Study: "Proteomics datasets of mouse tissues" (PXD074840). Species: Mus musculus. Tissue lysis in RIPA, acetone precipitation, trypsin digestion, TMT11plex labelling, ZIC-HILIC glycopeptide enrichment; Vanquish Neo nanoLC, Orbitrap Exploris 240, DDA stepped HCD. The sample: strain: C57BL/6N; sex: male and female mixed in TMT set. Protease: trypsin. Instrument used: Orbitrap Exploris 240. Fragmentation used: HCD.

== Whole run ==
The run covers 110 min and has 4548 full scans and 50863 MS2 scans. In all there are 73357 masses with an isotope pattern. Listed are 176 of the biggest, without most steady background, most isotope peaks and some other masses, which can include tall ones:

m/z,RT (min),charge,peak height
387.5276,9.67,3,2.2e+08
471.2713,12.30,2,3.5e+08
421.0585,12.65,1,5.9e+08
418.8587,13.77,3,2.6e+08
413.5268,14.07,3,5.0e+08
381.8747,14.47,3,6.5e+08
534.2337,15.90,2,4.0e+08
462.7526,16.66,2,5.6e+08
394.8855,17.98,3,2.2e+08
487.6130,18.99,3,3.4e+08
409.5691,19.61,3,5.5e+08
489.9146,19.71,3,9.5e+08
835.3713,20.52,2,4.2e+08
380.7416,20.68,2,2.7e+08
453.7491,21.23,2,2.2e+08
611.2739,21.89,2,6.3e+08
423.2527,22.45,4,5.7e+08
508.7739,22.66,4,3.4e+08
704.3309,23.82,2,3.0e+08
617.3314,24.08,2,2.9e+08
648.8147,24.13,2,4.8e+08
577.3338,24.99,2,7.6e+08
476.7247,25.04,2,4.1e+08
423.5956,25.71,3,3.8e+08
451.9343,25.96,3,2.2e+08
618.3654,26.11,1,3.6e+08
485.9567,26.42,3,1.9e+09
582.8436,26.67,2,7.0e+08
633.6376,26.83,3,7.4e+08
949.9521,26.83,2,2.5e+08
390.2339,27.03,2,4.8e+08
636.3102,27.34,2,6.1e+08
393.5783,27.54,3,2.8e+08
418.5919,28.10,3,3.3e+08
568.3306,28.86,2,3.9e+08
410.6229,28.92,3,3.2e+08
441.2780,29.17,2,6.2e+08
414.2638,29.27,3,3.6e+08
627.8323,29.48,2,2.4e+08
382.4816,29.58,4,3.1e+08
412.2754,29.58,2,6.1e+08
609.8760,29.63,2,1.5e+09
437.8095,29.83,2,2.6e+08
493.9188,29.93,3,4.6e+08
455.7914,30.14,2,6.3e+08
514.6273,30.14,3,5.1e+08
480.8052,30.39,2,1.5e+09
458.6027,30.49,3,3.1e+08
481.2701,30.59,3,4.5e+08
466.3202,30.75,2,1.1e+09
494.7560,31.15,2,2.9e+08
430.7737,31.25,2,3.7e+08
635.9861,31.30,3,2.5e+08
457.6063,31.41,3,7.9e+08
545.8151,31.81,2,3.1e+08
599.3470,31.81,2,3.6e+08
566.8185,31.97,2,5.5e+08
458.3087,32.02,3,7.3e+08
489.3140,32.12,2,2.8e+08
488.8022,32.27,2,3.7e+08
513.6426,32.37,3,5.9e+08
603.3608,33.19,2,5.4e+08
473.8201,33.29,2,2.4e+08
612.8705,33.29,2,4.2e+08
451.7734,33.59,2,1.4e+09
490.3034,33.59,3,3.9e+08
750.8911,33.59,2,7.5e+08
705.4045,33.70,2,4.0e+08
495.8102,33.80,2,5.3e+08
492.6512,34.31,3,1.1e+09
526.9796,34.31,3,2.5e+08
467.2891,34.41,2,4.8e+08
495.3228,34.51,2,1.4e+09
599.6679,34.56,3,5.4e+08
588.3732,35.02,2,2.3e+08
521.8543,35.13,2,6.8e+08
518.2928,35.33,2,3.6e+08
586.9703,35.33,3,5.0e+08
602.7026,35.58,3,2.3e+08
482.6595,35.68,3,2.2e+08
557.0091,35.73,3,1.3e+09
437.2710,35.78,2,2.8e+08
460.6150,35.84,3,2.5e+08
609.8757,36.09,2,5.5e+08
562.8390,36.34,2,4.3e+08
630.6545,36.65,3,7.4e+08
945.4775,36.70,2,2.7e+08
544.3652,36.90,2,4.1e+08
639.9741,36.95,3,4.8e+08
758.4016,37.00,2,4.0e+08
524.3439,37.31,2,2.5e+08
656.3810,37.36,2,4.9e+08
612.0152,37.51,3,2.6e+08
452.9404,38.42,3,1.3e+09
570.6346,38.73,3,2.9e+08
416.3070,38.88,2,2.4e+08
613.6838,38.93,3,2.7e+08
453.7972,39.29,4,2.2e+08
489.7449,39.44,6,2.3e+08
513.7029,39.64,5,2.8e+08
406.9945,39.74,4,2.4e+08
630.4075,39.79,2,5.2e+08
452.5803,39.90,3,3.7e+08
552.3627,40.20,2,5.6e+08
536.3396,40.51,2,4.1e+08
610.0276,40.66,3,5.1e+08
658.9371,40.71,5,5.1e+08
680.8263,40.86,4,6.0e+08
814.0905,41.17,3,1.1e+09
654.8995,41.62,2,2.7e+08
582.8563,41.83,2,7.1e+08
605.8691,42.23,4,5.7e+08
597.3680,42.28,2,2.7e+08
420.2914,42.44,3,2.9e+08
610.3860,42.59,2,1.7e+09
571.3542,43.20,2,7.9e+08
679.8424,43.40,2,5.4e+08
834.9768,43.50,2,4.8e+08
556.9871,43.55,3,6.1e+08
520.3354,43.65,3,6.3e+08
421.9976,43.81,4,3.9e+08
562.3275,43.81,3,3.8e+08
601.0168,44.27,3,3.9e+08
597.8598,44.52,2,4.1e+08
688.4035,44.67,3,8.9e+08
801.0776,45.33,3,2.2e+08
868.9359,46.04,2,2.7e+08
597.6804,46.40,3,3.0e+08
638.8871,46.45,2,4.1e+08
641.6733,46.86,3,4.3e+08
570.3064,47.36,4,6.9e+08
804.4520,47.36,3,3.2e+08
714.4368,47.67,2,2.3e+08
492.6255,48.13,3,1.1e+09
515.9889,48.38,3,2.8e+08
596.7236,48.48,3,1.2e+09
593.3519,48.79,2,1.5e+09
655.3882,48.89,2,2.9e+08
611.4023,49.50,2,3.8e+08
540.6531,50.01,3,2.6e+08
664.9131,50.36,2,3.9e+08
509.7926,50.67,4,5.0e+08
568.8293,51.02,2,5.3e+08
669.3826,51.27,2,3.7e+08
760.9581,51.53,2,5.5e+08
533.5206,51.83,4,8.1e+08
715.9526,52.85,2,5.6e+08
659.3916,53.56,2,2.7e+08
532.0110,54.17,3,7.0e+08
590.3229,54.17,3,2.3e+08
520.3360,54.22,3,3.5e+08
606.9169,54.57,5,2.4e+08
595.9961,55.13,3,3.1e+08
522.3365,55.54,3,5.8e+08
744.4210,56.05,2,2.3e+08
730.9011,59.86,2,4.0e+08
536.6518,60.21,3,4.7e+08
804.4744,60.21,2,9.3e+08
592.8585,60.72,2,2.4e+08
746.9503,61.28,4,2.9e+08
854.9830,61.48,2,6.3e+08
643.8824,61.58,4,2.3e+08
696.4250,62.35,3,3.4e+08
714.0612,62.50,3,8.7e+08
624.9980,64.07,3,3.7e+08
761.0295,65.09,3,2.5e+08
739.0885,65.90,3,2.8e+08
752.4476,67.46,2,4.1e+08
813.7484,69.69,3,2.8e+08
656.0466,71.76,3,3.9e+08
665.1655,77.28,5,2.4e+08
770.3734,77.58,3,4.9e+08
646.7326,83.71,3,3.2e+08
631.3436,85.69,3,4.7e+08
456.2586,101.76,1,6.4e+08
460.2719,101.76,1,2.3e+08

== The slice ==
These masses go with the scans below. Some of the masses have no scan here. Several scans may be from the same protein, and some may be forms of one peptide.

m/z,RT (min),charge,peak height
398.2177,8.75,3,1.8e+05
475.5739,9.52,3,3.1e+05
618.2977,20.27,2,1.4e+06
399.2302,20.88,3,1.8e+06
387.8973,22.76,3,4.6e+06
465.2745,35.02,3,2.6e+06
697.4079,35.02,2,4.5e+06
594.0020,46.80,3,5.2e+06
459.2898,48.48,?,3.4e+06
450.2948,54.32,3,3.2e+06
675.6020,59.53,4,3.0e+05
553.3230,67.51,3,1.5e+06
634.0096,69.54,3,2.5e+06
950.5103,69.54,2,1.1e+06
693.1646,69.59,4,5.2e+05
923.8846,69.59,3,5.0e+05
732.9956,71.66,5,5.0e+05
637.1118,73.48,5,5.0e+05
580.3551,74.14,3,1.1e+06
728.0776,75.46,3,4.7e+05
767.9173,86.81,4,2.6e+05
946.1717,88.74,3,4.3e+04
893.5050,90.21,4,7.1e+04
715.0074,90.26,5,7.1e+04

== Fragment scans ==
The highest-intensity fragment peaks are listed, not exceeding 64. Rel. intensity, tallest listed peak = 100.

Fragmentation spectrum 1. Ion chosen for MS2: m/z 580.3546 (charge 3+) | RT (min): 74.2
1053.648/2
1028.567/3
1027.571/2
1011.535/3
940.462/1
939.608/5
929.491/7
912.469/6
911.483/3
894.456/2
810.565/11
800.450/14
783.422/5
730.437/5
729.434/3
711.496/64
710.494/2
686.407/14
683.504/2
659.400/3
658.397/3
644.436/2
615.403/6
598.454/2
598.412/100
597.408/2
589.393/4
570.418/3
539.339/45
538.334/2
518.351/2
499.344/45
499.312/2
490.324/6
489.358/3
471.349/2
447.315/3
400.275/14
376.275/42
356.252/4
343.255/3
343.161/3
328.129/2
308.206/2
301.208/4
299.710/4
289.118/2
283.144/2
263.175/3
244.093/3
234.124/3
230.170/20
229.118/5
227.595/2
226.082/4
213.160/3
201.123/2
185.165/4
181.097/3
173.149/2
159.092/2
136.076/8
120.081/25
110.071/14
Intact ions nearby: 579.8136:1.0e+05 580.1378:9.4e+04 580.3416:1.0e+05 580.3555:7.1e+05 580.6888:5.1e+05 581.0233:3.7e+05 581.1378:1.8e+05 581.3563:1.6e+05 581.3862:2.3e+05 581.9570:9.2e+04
Best candidate: (tmt)-AVVVLVENFYK(tmt)
Certainty: 0.99
Source protein: Protein S100-A16 (S100a16, Q9D708)
Matched peaks: 120.081 imm(F); 136.076 imm(Y); 185.165 internal VL-CO; 201.123 internal VE-CO; 213.160 internal VL; 226.082 internal EN-H2O; 229.118 internal VE; 230.170 intact tag; 244.093 internal EN; 301.208 b_1; 343.161 internal VEN; 376.275 y_1; 400.275 b_2; 471.349 a_3; 499.344 b_3; 539.339 y_2; 570.418 a_4; 598.412 b_4; 683.504 a_5; 686.407 y_3; 711.496 b_5; 783.422 y_4-NH3; 800.450 y_4; 810.565 b_6; 911.483 y_5-H2O; 912.469 y_5-NH3; 929.491 y_5; 939.608 b_7; 1011.535 y_6-NH3; 1028.567 y_6; 1053.648 b_8

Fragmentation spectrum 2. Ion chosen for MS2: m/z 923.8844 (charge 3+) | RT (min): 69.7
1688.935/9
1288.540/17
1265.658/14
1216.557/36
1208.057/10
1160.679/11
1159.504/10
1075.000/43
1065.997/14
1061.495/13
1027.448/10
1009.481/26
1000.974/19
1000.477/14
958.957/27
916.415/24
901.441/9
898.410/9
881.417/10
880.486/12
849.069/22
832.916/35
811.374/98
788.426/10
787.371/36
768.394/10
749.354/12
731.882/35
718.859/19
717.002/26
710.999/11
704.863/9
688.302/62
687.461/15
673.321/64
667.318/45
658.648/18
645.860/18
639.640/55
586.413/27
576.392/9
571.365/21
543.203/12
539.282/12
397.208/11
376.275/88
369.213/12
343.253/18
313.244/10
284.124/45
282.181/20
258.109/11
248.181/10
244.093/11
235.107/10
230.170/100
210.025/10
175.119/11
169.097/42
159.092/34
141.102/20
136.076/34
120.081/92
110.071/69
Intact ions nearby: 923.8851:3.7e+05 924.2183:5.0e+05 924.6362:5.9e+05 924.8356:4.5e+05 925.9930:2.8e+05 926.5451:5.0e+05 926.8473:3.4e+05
Best candidate: (tmt)-DFTK(tmt)PQDGDIIAPLITPLK(tmt)
Certainty: 0.90
Source protein: Deoxynucleoside triphosphate triphosphohydrolase SAMHD1 (Samhd1, Q60710)
Matched peaks: 120.081 imm(F); 230.170 intact tag; 376.275 y_1; 586.413 y_3; 645.860 b_7++; 687.461 y_4; 731.882 b_9++; 788.426 b_10++; 880.486 b_12++; 1688.935 b_11

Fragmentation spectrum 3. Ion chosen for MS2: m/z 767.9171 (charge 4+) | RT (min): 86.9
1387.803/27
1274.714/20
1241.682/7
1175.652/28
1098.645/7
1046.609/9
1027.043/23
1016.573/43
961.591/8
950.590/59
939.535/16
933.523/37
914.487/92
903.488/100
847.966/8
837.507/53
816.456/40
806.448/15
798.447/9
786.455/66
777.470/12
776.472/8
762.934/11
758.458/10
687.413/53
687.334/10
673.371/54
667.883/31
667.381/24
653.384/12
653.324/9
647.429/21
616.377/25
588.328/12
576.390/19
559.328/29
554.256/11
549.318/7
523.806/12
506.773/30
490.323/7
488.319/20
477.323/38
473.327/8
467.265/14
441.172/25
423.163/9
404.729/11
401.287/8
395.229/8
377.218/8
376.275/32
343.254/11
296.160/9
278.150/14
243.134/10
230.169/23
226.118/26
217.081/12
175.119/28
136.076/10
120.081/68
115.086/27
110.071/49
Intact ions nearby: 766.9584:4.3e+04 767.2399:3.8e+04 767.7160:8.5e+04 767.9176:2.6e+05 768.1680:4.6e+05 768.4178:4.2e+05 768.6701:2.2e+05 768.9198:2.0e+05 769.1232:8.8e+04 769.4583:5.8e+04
Best candidate: (tmt)-LTDNIFLEVLHSTDPQLSEAQSILR
Certainty: 0.99
Source protein: Deoxynucleoside triphosphate triphosphohydrolase SAMHD1 (Samhd1, Q60710)
Matched peaks: 110.071 imm(H); 120.081 imm(F); 175.119 y_1; 217.081 internal TD; 226.118 internal PQ; 230.169 intact tag; 243.134 internal LE; 343.254 b_1; 401.287 y_3; 441.172 internal HSTD; 488.319 y_4; 559.328 b_3; 616.377 y_5; 673.371 b_4; 687.413 y_6; 758.458 a_5; 762.934 b_11++; 786.455 b_5; 798.447 y_7-H2O; 806.448 b_12++; 816.456 y_7; 847.966 b_13-H2O++; 903.488 y_8; 914.487 b_14++; 933.523 b_6; 1016.573 y_9; 1027.043 b_16++; 1046.609 b_7; 1175.652 b_8; 1241.682 y_11; 1274.714 b_9; 1387.803 b_10

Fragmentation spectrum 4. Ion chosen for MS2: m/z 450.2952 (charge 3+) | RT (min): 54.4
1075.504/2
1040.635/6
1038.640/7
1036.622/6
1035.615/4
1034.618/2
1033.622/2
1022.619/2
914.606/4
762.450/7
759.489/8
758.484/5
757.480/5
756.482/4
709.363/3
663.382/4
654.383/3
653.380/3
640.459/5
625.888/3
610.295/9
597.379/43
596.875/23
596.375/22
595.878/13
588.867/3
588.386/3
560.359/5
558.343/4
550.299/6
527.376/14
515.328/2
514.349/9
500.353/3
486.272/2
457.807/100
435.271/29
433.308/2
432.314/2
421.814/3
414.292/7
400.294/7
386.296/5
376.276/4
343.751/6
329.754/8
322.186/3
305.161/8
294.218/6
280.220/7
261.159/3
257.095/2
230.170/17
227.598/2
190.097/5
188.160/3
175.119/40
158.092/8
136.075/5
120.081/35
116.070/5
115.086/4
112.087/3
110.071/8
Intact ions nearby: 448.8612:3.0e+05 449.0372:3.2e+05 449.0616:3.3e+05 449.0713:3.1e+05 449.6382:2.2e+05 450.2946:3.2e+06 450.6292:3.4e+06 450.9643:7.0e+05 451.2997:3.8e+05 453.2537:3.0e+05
Best candidate: (tmt)-K(tmt)VLDIFR
Certainty: 0.99
Source protein: Deoxynucleoside triphosphate triphosphohydrolase SAMHD1 (Samhd1, Q60710)
Matched peaks: 112.087 imm(R-NH3); 120.081 imm(F); 158.092 y_1-NH3; 175.119 y_1; 230.170 intact tag; 261.159 internal IF; 294.218 b_1++; 305.161 y_2-NH3; 322.186 y_2; 343.751 b_2++; 400.294 b_3++; 435.271 y_3; 457.807 b_4++; 514.349 b_5++; 550.299 y_4; 663.382 y_5; 762.450 y_6; 914.606 b_4

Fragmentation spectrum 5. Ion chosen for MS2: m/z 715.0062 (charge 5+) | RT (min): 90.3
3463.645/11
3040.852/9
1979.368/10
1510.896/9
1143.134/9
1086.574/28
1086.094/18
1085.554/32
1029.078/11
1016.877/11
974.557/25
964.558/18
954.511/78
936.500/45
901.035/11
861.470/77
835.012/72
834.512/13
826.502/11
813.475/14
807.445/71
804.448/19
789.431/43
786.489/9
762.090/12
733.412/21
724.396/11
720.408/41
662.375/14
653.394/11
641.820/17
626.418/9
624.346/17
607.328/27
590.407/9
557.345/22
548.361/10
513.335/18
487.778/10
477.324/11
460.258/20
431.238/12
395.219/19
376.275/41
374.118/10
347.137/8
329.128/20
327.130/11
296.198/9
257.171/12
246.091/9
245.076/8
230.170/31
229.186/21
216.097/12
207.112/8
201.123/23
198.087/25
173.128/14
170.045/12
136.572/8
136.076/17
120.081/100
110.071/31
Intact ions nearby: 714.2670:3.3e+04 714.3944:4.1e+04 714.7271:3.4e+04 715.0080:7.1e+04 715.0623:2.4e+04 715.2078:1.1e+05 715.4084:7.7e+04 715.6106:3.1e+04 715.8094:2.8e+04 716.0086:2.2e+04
Best candidate: (tmt)-MITSAAGIISLLDEEEPQLK(tmt)EFALHK(tmt)
Certainty: 0.90
Source protein: 26S proteasome non-ATPase regulatory subunit 1 (Psmd1, Q3TXS7)
Matched peaks: 110.071 imm(H); 120.081 imm(F); 230.170 intact tag; 257.171 y_2++; 374.118 internal DEE; 376.275 y_1; 513.335 y_2; 626.418 y_3; 662.375 b_4; 724.396 y_14+++; 733.412 b_5; 762.090 y_15+++; 786.489 y_9++; 804.448 b_6; 826.502 y_10-NH3++; 835.012 y_10++; 861.470 b_7; 974.557 b_8; 1086.094 y_14++

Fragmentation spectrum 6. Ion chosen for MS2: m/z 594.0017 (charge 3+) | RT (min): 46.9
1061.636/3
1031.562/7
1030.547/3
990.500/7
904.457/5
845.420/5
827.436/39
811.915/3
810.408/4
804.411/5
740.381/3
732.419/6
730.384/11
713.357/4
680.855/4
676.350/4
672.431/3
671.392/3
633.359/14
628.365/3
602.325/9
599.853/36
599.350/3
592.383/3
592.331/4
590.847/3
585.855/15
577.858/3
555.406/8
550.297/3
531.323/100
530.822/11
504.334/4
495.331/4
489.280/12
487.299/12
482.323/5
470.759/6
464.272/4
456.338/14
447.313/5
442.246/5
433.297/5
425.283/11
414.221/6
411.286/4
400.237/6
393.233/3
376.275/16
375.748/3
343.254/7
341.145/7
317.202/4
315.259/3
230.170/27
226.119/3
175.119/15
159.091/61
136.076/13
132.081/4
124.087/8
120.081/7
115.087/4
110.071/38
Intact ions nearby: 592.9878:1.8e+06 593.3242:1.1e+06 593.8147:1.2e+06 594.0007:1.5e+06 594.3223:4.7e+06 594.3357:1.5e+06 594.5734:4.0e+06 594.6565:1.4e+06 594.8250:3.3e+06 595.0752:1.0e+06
Best candidate: (tmt)-ADPYVEITGTAGK(tmt)
Certainty: 0.90
Source protein: Deoxynucleoside triphosphate triphosphohydrolase SAMHD1 (Samhd1, Q60710)
Matched peaks: 136.076 imm(Y); 230.170 intact tag; 376.275 y_1; 433.297 y_2; 504.334 y_3; 676.350 b_4; 904.457 b_6
Apparently also in the isolation window: (tmt)-YK(tmt)VPDHWYPQDLQAR, charge 4, m/z 594.32; its peaks: 175.119 y_1; 487.299 y_4; 602.325 y_5; 730.384 y_6; 827.436 y_7; 990.500 y_8; 1061.636 b_5

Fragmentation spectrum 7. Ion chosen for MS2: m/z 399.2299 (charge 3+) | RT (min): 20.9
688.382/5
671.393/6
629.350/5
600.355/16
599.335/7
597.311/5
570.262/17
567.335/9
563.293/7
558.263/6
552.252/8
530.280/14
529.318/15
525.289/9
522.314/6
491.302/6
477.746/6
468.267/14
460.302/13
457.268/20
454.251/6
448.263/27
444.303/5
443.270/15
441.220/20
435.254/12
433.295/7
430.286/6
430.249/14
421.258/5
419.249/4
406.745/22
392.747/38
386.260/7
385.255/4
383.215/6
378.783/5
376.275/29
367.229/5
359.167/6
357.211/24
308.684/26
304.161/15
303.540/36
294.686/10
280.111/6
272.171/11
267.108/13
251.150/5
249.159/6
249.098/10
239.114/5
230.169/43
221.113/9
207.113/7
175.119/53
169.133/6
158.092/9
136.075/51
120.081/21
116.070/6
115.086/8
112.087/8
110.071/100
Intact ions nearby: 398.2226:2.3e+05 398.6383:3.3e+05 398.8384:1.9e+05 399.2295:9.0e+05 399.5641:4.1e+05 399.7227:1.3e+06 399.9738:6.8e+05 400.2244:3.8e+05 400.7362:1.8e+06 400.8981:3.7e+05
Best candidate: (tmt)-AEVAAAAAHR
Certainty: 0.99
Source protein: Ubiquitin-like modifier-activating enzyme 7 (Uba7, Q9DBK7)
Matched peaks: 110.071 imm(H); 112.087 imm(R-NH3); 158.092 y_1-NH3; 175.119 y_1; 230.169 intact tag; 383.215 y_3; 430.249 b_2; 454.251 y_4; 525.289 y_5; 529.318 b_3; 600.355 b_4; 671.393 b_5

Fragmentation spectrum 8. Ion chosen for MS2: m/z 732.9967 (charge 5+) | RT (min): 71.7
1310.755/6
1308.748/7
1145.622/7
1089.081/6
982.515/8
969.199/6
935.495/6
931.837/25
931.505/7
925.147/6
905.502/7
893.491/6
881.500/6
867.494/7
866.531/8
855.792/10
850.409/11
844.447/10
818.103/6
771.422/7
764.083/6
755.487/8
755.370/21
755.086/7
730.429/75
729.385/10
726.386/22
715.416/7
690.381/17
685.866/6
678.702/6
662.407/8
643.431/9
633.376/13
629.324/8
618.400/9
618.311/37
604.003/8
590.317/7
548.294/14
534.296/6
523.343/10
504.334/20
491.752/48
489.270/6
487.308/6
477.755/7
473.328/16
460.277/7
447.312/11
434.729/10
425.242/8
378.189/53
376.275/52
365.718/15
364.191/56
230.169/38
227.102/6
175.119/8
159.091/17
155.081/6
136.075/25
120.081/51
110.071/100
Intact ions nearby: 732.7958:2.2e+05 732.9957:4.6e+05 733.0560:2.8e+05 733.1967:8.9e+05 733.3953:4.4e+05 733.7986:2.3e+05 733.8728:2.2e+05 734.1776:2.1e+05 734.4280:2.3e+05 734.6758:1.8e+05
Best candidate: (tmt)-VC(cam)EHLNLLEK(tmt)DYFGLLFQDHPEQK(tmt) as its M+1 isotope
Certainty: 0.99
Source protein: Band 4.1-like protein 2 (Epb41l2, O70318)
Matched peaks: 110.071 imm(H); 120.081 imm(F); 136.075 imm(Y); 227.102 internal PE; 230.169 intact tag; 365.718 y_4++; 376.275 y_1; 378.189 b_4++; 425.242 y_5-H2O++; 434.729 b_5++; 487.308 y_2-NH3; 489.270 b_2; 491.752 b_6++; 504.334 y_2; 548.294 b_7++; 590.317 a_3; 604.003 b_11+++; 618.311 b_3; 629.324 y_8++; 633.376 y_3; 685.866 y_9++; 715.416 internal LEK(tmt)D; 726.386 b_14+++; 729.385 parent-NH3^5; 730.429 y_4; 755.370 b_4; 764.083 b_15+++; 818.103 y_16+++; 844.447 y_12++; 855.792 y_17+++; 867.494 y_5; 893.491 b_18+++; 905.502 b_11++; 931.505 y_19+++; 931.837 y_19+++ iso1; 969.199 y_20+++; 1089.081 b_14++; 1145.622 b_15++

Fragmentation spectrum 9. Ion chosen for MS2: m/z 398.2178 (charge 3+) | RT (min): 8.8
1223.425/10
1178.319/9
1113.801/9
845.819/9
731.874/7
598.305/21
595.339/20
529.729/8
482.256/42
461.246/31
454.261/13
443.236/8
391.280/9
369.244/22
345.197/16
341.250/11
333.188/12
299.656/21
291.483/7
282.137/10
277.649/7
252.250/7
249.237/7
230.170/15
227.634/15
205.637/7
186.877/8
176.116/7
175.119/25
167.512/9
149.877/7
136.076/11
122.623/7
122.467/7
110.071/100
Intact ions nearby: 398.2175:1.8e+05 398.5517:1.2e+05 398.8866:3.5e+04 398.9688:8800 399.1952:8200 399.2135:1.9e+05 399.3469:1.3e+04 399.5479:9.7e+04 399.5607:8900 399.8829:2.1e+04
Best candidate: (tmt)-DHLHQTGR
Certainty: 0.99
Source protein: Nicotinamide/nicotinic acid mononucleotide adenylyltransferase 3 (Nmnat3, Q99JR6)
Matched peaks: 110.071 imm(H); 175.119 y_1; 230.170 intact tag; 299.656 y_5++; 333.188 y_3; 345.197 b_1; 443.236 y_4-H2O; 454.261 a_2; 461.246 y_4; 482.256 b_2; 595.339 b_3; 598.305 y_5

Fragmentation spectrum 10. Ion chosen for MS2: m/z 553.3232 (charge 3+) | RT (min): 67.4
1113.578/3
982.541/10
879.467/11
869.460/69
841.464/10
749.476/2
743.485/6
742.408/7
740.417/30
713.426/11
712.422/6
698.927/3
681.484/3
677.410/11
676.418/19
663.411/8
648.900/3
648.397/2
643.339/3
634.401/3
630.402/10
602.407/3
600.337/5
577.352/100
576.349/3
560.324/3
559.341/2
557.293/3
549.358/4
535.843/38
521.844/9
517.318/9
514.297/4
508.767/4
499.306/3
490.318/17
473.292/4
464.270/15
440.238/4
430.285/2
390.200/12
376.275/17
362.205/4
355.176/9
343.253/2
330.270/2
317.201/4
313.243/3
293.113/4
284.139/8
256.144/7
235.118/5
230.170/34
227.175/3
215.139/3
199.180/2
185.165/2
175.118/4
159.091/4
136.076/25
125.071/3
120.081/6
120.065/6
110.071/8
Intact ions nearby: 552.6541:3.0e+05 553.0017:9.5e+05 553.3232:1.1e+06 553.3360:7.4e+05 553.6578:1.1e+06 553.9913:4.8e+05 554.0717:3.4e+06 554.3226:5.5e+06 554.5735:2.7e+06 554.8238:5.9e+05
Best candidate: (tmt)-SFLYEIVSNK(tmt)
Certainty: 0.99
Source protein: Deoxynucleoside triphosphate triphosphohydrolase SAMHD1 (Samhd1, Q60710)
Matched peaks: 120.081 imm(F); 136.076 imm(Y); 230.170 intact tag; 293.113 internal YE; 317.201 b_1; 376.275 y_1; 464.270 b_2; 473.292 y_2-NH3; 490.318 y_2; 549.358 a_3; 559.341 b_3-H2O; 560.324 y_3-NH3; 577.352 b_3; 676.418 y_4; 712.422 a_4; 740.417 b_4; 841.464 a_5; 869.460 b_5; 982.541 b_6
Apparently also in the isolation window: (tmt)-LSSLIILMPHHVEPLER, charge 4, m/z 554.07; its peaks: 175.118 y_1; 430.285 b_2; 514.297 y_4; 517.318 b_3; 630.402 b_4; 643.339 y_5; 742.408 y_6; 743.485 b_5; 879.467 y_7; 1113.578 y_9

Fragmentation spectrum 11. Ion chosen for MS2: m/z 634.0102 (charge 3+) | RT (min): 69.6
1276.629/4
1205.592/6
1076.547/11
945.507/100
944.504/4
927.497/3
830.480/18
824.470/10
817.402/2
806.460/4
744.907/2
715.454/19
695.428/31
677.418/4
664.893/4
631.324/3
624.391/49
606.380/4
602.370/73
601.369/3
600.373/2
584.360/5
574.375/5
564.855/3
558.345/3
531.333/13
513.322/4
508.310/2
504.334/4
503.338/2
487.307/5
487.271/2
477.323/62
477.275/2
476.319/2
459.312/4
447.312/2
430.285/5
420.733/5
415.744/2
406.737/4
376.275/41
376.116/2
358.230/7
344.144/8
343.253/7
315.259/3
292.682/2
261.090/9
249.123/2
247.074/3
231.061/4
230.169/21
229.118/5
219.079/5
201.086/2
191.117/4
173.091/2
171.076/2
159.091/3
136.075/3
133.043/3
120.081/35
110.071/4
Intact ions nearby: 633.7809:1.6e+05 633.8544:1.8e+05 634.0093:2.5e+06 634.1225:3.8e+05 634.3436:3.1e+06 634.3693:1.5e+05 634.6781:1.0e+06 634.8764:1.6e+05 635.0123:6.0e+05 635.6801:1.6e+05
Best candidate: (tmt)-ISTAIDDMEAFTK(tmt)
Certainty: 0.99
Source protein: Deoxynucleoside triphosphate triphosphohydrolase SAMHD1 (Samhd1, Q60710)
Matched peaks: 120.081 imm(F); 173.091 internal TA; 201.086 internal EA; 219.079 internal DM-CO; 229.118 internal ID; 230.169 intact tag; 231.061 internal DD; 247.074 internal DM; 249.123 internal FT; 261.090 internal ME; 315.259 a_1; 343.253 b_1; 344.144 internal IDD; 376.116 internal DME; 376.275 y_1; 430.285 b_2; 459.312 y_2-H2O; 477.323 y_2; 503.338 a_3; 513.322 b_3-H2O; 531.333 b_3; 574.375 a_4; 584.360 b_4-H2O; 602.370 b_4; 606.380 y_3-H2O; 624.391 y_3; 677.418 y_4-H2O; 695.428 y_4; 715.454 b_5; 806.460 y_5-H2O; 824.470 y_5; 830.480 b_6; 927.497 b_7-H2O; 945.507 b_7; 1076.547 b_8; 1205.592 b_9; 1276.629 b_10

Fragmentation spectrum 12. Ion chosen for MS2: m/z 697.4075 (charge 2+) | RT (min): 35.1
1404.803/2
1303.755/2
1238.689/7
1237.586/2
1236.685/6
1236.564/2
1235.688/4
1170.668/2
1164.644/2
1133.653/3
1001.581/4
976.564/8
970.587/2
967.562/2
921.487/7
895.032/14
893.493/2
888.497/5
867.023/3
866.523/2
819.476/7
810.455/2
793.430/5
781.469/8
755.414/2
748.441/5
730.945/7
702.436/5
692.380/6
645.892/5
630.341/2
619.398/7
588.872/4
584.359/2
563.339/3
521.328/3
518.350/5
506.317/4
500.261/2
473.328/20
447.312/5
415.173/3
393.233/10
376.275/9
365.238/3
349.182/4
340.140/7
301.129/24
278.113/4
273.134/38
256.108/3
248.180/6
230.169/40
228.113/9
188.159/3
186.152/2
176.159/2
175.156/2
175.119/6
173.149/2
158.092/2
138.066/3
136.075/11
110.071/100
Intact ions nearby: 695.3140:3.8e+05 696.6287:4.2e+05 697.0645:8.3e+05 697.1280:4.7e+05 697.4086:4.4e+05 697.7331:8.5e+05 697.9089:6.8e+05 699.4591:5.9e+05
Best candidate: (tmt)-YLGETQPK(tmt)
Certainty: 0.99
Source protein: Deoxynucleoside triphosphate triphosphohydrolase SAMHD1 (Samhd1, Q60710)
Matched peaks: 136.075 imm(Y); 230.169 intact tag; 365.238 a_1; 376.275 y_1; 393.233 b_1; 473.328 y_2; 506.317 b_2; 563.339 b_3; 584.359 y_3-NH3; 692.380 b_4; 702.436 y_4; 793.430 b_5; 888.497 y_6; 893.493 a_6; 921.487 b_6; 1001.581 y_7

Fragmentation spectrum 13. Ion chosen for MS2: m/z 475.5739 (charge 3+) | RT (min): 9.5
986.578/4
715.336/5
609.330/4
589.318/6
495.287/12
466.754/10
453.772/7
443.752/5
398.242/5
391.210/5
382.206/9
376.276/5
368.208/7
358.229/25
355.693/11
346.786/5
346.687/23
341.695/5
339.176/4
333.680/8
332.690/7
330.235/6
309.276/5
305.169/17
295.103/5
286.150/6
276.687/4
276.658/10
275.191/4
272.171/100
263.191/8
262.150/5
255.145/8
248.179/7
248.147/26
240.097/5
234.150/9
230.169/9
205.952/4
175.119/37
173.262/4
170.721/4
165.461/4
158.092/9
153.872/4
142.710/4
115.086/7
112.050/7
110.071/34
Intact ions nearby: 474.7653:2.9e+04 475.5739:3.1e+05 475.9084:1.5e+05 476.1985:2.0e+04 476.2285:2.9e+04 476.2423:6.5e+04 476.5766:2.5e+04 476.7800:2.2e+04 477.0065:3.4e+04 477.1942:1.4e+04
Best candidate: (tmt)-GAHGGTAEQDPR
Certainty: 0.99
Source protein: Band 4.1-like protein 2 (Epb41l2, O70318)
Matched peaks: 110.071 imm(H); 158.092 y_1-NH3; 175.119 y_1; 230.169 intact tag; 248.147 b_3++; 255.145 y_2-NH3; 272.171 y_2; 276.658 b_4++; 305.169 b_5++; 330.235 a_2; 346.687 b_6-H2O++; 355.693 b_6++; 358.229 b_2; 382.206 b_7-H2O++; 391.210 b_7++; 495.287 b_3; 609.330 b_5; 715.336 y_6

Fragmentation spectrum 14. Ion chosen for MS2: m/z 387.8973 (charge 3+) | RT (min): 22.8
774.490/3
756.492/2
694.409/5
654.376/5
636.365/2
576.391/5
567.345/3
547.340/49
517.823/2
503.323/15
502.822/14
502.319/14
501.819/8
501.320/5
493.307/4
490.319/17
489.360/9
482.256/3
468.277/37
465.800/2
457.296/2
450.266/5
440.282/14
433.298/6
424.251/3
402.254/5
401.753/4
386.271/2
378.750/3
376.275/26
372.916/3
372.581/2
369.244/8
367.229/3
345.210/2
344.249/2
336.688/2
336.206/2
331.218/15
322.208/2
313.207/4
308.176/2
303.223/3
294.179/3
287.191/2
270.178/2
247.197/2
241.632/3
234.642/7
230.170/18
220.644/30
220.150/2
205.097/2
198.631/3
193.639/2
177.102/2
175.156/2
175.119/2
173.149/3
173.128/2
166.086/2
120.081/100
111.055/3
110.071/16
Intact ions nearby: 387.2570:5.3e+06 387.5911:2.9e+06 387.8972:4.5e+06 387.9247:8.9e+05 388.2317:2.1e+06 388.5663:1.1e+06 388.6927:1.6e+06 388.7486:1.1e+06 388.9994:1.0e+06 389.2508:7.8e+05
Best candidate: (tmt)-THFGGGK(tmt)
Certainty: 0.99
Source protein: Small ribosomal subunit protein eS24 (Rps24, P62849)
Matched peaks: 110.071 imm(H); 120.081 imm(F); 177.102 internal FG-CO; 205.097 internal FG; 230.170 intact tag; 234.642 b_2++; 303.223 a_1; 308.176 b_3++; 331.218 b_1; 336.688 b_4++; 376.275 y_1; 433.298 y_2; 440.282 a_2; 450.266 b_2-H2O; 468.277 b_2; 490.319 y_3; 547.340 y_4; 694.409 y_5

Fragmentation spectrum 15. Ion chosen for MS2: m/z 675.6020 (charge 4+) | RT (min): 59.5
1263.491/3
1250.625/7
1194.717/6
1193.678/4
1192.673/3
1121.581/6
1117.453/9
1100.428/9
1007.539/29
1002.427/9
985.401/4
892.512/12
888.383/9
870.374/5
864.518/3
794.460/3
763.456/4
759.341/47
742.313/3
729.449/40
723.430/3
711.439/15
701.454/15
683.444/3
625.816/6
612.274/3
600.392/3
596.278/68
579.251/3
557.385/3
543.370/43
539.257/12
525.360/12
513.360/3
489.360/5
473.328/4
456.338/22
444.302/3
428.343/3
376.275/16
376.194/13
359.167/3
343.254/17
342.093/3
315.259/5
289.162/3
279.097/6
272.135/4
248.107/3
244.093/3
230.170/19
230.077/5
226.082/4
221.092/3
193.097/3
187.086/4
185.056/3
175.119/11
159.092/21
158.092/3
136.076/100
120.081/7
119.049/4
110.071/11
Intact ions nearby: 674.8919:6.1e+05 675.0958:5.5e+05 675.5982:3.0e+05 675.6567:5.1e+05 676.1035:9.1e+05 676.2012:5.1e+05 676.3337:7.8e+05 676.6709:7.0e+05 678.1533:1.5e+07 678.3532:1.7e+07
Best candidate: (tmt)-HEQGSIEMFEHLVNSNELK(tmt)
Certainty: 0.60
Source protein: Deoxynucleoside triphosphate triphosphohydrolase SAMHD1 (Samhd1, Q60710), if the peptide is right
Matched peaks: 110.071 imm(H); 120.081 imm(F); 230.170 intact tag; 376.275 y_1; 489.360 y_2; 600.392 y_3-H2O

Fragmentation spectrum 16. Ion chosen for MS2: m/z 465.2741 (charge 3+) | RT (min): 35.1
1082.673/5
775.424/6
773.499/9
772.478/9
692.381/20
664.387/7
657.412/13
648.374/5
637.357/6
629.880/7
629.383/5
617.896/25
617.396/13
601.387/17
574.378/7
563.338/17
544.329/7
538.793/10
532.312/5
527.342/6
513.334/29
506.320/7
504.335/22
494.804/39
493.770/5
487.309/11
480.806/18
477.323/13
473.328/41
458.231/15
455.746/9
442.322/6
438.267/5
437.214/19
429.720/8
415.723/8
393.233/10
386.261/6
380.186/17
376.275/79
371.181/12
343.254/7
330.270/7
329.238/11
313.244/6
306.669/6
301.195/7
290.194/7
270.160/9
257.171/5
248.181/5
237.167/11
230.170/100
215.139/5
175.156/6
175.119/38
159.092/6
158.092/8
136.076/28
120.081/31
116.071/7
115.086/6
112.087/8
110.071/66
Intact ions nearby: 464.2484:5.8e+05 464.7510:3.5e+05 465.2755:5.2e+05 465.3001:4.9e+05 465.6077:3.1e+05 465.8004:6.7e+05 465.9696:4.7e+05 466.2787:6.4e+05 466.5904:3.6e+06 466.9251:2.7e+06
The same neutral mass as scan 12, in a different charge state and at about the same time. The peaks in common include that scan's b_1, b_2, b_3, b_4, y_1 and y_2.
Best candidate: (tmt)-YLGETQPK(tmt)
Certainty: 0.99
Source protein: Deoxynucleoside triphosphate triphosphohydrolase SAMHD1 (Samhd1, Q60710)
Matched peaks: 136.076 imm(Y); 230.170 intact tag; 237.167 y_2++; 301.195 y_3++; 376.275 y_1; 393.233 b_1; 473.328 y_2; 506.320 b_2; 563.338 b_3; 601.387 y_3; 664.387 a_4; 692.381 b_4; 775.424 b_5-H2O

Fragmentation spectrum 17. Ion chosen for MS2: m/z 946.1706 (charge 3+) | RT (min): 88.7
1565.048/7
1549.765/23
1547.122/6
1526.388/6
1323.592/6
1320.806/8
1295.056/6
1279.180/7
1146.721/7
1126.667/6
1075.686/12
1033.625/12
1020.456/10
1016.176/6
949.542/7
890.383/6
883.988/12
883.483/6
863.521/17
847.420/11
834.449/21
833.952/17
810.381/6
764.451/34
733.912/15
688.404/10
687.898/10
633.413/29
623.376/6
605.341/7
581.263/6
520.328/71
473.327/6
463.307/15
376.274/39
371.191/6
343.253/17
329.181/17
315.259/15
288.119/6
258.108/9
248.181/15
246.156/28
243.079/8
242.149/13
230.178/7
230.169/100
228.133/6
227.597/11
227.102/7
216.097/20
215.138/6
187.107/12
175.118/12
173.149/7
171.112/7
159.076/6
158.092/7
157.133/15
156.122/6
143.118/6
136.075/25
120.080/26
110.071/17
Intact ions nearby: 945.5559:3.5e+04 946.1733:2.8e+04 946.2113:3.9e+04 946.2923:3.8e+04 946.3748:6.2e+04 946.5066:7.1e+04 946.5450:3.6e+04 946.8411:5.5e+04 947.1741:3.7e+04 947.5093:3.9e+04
Best candidate: TNLYQDDAVTGEAAGLALGLVMLGSK(tmt)
Certainty: 0.90
Source protein: 26S proteasome non-ATPase regulatory subunit 1 (Psmd1, Q3TXS7)
Matched peaks: 136.075 imm(Y); 216.097 b_2; 230.169 intact tag; 242.149 internal AGL; 258.108 internal GEA; 288.119 internal TGE; 329.181 b_3; 376.274 y_1; 463.307 y_2; 520.328 y_3; 633.413 y_4; 764.451 y_5; 863.521 y_6; 949.542 y_18-H2O++; 1020.456 b_9; 1033.625 y_8

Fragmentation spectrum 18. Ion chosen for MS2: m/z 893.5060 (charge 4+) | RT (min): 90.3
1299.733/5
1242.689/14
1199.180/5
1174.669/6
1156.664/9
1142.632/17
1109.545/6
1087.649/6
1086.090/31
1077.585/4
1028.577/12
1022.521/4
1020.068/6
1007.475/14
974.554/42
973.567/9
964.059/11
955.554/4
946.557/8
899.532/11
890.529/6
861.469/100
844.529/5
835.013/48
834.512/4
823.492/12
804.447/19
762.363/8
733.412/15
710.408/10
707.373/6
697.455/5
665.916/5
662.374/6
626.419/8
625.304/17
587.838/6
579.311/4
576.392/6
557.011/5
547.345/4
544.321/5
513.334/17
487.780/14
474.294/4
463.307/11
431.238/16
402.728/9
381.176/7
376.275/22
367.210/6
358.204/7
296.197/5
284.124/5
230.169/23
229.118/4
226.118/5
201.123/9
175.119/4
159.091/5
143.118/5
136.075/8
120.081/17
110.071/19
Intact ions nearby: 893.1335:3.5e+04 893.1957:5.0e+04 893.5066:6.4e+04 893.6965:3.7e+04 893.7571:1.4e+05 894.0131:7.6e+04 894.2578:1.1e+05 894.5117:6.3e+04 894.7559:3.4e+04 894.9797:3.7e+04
Same neutral mass as scan 5, at another charge and at about the same time. Recurring here: that scan's b_6, b_7, b_8, y_1, y_2, y_3, y_10++ and y_14++.
Best candidate: (tmt)-MITSAAGIISLLDEEEPQLK(tmt)EFALHK(tmt)
Certainty: 0.99
Source protein: 26S proteasome non-ATPase regulatory subunit 1 (Psmd1, Q3TXS7)
Matched peaks: 110.071 imm(H); 120.081 imm(F); 201.123 internal IS; 226.118 internal PQ; 229.118 internal LD; 230.169 intact tag; 376.275 y_1; 474.294 b_2; 513.334 y_2; 547.345 a_3; 557.011 y_10+++; 626.419 y_3; 662.374 b_4; 665.916 y_7++; 697.455 y_4; 733.412 b_5; 804.447 b_6; 835.013 y_10++; 844.529 y_5; 861.469 b_7; 890.529 y_11-H2O++; 899.532 y_11++; 946.557 a_8; 955.554 y_6-H2O; 964.059 y_12++; 973.567 y_6; 974.554 b_8; 1020.068 y_13-NH3++; 1028.577 y_13++; 1077.585 y_14-NH3++; 1086.090 y_14++; 1142.632 y_15++; 1156.664 b_10-H2O; 1174.669 b_10; 1199.180 y_16++; 1242.689 y_17++; 1299.733 b_20++

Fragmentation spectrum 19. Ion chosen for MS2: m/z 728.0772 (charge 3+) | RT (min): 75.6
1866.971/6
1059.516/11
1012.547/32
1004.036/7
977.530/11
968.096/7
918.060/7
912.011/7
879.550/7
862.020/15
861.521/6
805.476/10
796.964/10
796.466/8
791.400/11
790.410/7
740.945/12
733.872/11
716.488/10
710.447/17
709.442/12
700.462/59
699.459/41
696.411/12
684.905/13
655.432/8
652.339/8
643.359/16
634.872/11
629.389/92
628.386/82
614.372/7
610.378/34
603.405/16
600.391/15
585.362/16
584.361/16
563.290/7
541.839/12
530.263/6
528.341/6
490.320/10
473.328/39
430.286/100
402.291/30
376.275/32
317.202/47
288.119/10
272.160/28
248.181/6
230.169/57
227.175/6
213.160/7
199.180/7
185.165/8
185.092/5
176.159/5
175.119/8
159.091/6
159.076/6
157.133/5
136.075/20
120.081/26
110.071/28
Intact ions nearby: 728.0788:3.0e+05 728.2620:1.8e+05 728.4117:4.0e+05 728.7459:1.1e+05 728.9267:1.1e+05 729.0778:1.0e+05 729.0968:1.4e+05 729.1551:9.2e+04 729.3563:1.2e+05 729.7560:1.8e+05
Best candidate: (tmt)-MMALDREVQYLLNK(tmt)
Certainty: 0.99
Source protein: Hypoxia up-regulated protein 1 (Hyou1, Q9JKR6)
Matched peaks: 136.075 imm(Y); 230.169 intact tag; 376.275 y_1; 490.320 y_2; 530.263 b_7-NH3++; 563.290 b_3; 603.405 y_3; 652.339 b_9++; 696.411 y_9++; 699.459 y_4-NH3; 716.488 y_4; 733.872 b_10++; 790.410 b_11++; 791.400 b_5; 879.550 y_5; 1059.516 b_7-NH3

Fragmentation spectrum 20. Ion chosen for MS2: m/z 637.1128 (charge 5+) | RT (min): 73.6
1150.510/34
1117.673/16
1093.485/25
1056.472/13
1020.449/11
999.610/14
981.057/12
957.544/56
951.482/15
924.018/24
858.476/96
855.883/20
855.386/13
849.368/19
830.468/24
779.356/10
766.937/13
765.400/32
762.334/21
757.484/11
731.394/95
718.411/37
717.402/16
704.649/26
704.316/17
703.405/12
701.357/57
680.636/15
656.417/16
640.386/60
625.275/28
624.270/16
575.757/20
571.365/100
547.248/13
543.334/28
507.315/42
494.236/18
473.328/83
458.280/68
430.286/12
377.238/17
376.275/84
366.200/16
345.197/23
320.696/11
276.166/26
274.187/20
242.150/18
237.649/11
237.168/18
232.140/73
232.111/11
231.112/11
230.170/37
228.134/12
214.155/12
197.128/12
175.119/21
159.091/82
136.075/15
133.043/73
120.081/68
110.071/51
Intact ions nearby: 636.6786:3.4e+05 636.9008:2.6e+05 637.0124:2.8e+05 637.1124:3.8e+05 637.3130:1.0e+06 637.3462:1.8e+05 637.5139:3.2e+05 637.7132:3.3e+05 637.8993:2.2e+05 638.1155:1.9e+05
Best candidate: (tmt)-DILC(cam)VQIAGLC(cam)HDLGHGPFSHMFDGR
Certainty: 0.99
Source protein: Deoxynucleoside triphosphate triphosphohydrolase SAMHD1 (Samhd1, Q60710)
Matched peaks: 110.071 imm(H); 120.081 imm(F); 133.043 imm(C(cam)); 175.119 y_1; 230.170 intact tag; 232.140 y_2; 242.150 internal IAG; 345.197 b_1; 430.286 a_2; 458.280 b_2; 494.236 y_4; 547.248 y_9++; 571.365 b_3; 575.757 y_10++; 625.275 y_5; 680.636 y_18+++; 704.316 y_19+++; 704.649 y_19+++ iso1; 731.394 b_4; 762.334 y_6; 830.468 b_5; 849.368 y_7; 855.386 y_15++; 855.883 y_15++ iso1; 1020.449 y_18++; 1093.485 y_9; 1150.510 y_10

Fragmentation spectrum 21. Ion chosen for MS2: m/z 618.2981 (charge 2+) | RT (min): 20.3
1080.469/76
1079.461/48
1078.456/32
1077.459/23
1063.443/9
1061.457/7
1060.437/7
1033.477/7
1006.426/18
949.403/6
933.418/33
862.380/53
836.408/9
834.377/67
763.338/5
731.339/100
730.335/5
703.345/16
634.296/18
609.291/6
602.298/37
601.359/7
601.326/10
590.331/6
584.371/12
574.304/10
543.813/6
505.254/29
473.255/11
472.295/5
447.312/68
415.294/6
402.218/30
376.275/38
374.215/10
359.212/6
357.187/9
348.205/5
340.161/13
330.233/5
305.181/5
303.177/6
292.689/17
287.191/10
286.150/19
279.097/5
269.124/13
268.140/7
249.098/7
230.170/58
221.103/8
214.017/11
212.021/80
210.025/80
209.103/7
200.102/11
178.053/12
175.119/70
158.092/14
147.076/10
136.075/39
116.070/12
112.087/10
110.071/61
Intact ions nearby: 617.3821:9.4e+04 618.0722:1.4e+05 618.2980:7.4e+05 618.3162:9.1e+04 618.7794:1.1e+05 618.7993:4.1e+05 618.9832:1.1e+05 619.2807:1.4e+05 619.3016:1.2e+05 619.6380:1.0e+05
Best candidate: (tmt)-GDAEEMAQR
Certainty: 0.99
Source protein: Band 4.1-like protein 2 (Epb41l2, O70318)
Matched peaks: 112.087 imm(R-NH3); 158.092 y_1-NH3; 175.119 y_1; 230.170 intact tag; 286.150 y_2-NH3; 287.191 b_1; 303.177 y_2; 357.187 y_3-NH3; 374.215 y_3; 402.218 b_2; 473.255 b_3; 505.254 y_4; 574.304 a_4; 602.298 b_4; 609.291 parent-H2O++; 634.296 y_5; 703.345 a_5; 731.339 b_5; 763.338 y_6; 834.377 y_7; 862.380 b_6; 933.418 b_7; 949.403 y_8

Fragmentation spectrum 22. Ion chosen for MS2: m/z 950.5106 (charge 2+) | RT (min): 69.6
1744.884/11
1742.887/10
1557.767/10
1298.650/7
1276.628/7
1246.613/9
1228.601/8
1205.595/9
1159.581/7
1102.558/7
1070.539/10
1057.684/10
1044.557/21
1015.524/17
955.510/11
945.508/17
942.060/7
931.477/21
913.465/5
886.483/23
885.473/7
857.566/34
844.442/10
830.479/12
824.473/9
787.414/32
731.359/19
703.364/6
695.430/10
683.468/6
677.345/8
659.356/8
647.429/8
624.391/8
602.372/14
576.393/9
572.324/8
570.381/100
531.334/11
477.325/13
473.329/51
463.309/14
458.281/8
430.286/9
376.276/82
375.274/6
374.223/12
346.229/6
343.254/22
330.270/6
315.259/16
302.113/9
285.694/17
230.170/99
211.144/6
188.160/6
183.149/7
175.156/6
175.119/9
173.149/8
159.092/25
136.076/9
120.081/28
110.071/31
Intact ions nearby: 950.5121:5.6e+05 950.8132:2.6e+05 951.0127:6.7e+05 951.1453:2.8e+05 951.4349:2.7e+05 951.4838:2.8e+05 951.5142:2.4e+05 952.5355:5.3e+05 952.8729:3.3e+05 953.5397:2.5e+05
The same neutral mass as scan 11, in a different charge state and at about the same time. Shared peaks include scan 11's b_7, b_9, b_10, y_1, y_2, y_3, y_4 and y_5.
Best candidate: (tmt)-ISTAIDDMEAFTK(tmt)
Certainty: 0.99
Source protein: Deoxynucleoside triphosphate triphosphohydrolase SAMHD1 (Samhd1, Q60710)
Matched peaks: 120.081 imm(F); 230.170 intact tag; 315.259 a_1; 343.254 b_1; 376.276 y_1; 430.286 b_2; 477.325 y_2; 531.334 b_3; 602.372 b_4; 624.391 y_3; 695.430 y_4; 824.473 y_5; 830.479 b_6; 945.508 b_7; 955.510 y_6; 1070.539 y_7; 1205.595 b_9; 1276.628 b_10; 1298.650 y_9; 1557.767 y_12
Apparently also in the isolation window: (tmt)-GSPMEISLPIALSK(tmt), charge 2, m/z 951.06; its peaks: 374.223 b_2; 463.309 y_2; 576.393 y_3; 647.429 y_4; 731.359 b_5; 844.442 b_6; 857.566 y_6; 931.477 b_7; 1044.557 b_8; 1057.684 y_8

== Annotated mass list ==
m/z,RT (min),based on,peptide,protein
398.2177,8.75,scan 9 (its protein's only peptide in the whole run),(tmt)-DHLHQTGR,Nmnat3 (rests on one peptide)
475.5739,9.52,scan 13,(tmt)-GAHGGTAEQDPR,Epb41l2
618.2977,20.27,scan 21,(tmt)-GDAEEMAQR,Epb41l2
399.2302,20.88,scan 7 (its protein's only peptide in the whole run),(tmt)-AEVAAAAAHR,Uba7 (rests on one peptide)
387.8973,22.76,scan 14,(tmt)-THFGGGK(tmt),Rps24
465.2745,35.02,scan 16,(tmt)-YLGETQPK(tmt),Samhd1
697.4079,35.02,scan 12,(tmt)-YLGETQPK(tmt),Samhd1
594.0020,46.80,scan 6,(tmt)-ADPYVEITGTAGK(tmt),Samhd1
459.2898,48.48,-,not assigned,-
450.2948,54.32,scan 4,(tmt)-K(tmt)VLDIFR,Samhd1
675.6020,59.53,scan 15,(tmt)-HEQGSIEMFEHLVNSNELK(tmt) (uncertain),"Samhd1, if the peptide is right"
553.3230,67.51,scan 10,(tmt)-SFLYEIVSNK(tmt),Samhd1
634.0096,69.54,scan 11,(tmt)-ISTAIDDMEAFTK(tmt),Samhd1
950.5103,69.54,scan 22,(tmt)-ISTAIDDMEAFTK(tmt),Samhd1
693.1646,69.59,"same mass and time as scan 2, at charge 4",(tmt)-DFTK(tmt)PQDGDIIAPLITPLK(tmt),Samhd1
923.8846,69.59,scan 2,(tmt)-DFTK(tmt)PQDGDIIAPLITPLK(tmt),Samhd1
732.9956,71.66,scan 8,(tmt)-VC(cam)EHLNLLEK(tmt)DYFGLLFQDHPEQK(tmt) as its M+1 isotope,Epb41l2
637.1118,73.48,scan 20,(tmt)-DILC(cam)VQIAGLC(cam)HDLGHGPFSHMFDGR,Samhd1
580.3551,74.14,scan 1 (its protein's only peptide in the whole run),(tmt)-AVVVLVENFYK(tmt),S100a16 (rests on one peptide)
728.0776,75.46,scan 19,(tmt)-MMALDREVQYLLNK(tmt),Hyou1
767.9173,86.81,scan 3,(tmt)-LTDNIFLEVLHSTDPQLSEAQSILR,Samhd1
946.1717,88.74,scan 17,TNLYQDDAVTGEAAGLALGLVMLGSK(tmt),Psmd1
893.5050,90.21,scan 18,(tmt)-MITSAAGIISLLDEEEPQLK(tmt)EFALHK(tmt),Psmd1
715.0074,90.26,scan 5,(tmt)-MITSAAGIISLLDEEEPQLK(tmt)EFALHK(tmt),Psmd1

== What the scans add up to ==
- Scans 2, 3, 4, 6, 10, 11, 12, 16, 20 and 22: 8 peptides of Deoxynucleoside triphosphate triphosphohydrolase SAMHD1 (Samhd1, Q60710). These scans cover residues 95-101, 227-252, 327-336, 436-448, 452-489, 499-506 and 619-637 of its 658 residues. Scan 15 may belong here too.
- Scans 5, 17 and 18: 2 peptides of 26S proteasome non-ATPase regulatory subunit 1 (Psmd1, Q3TXS7). These scans cover residues 1-26 and 499-524 of its 953 residues.
- Scans 8, 13 and 21: 3 peptides of Band 4.1-like protein 2 (Epb41l2, O70318). These scans cover residues 126-134, 240-263 and 811-822 of its 988 residues.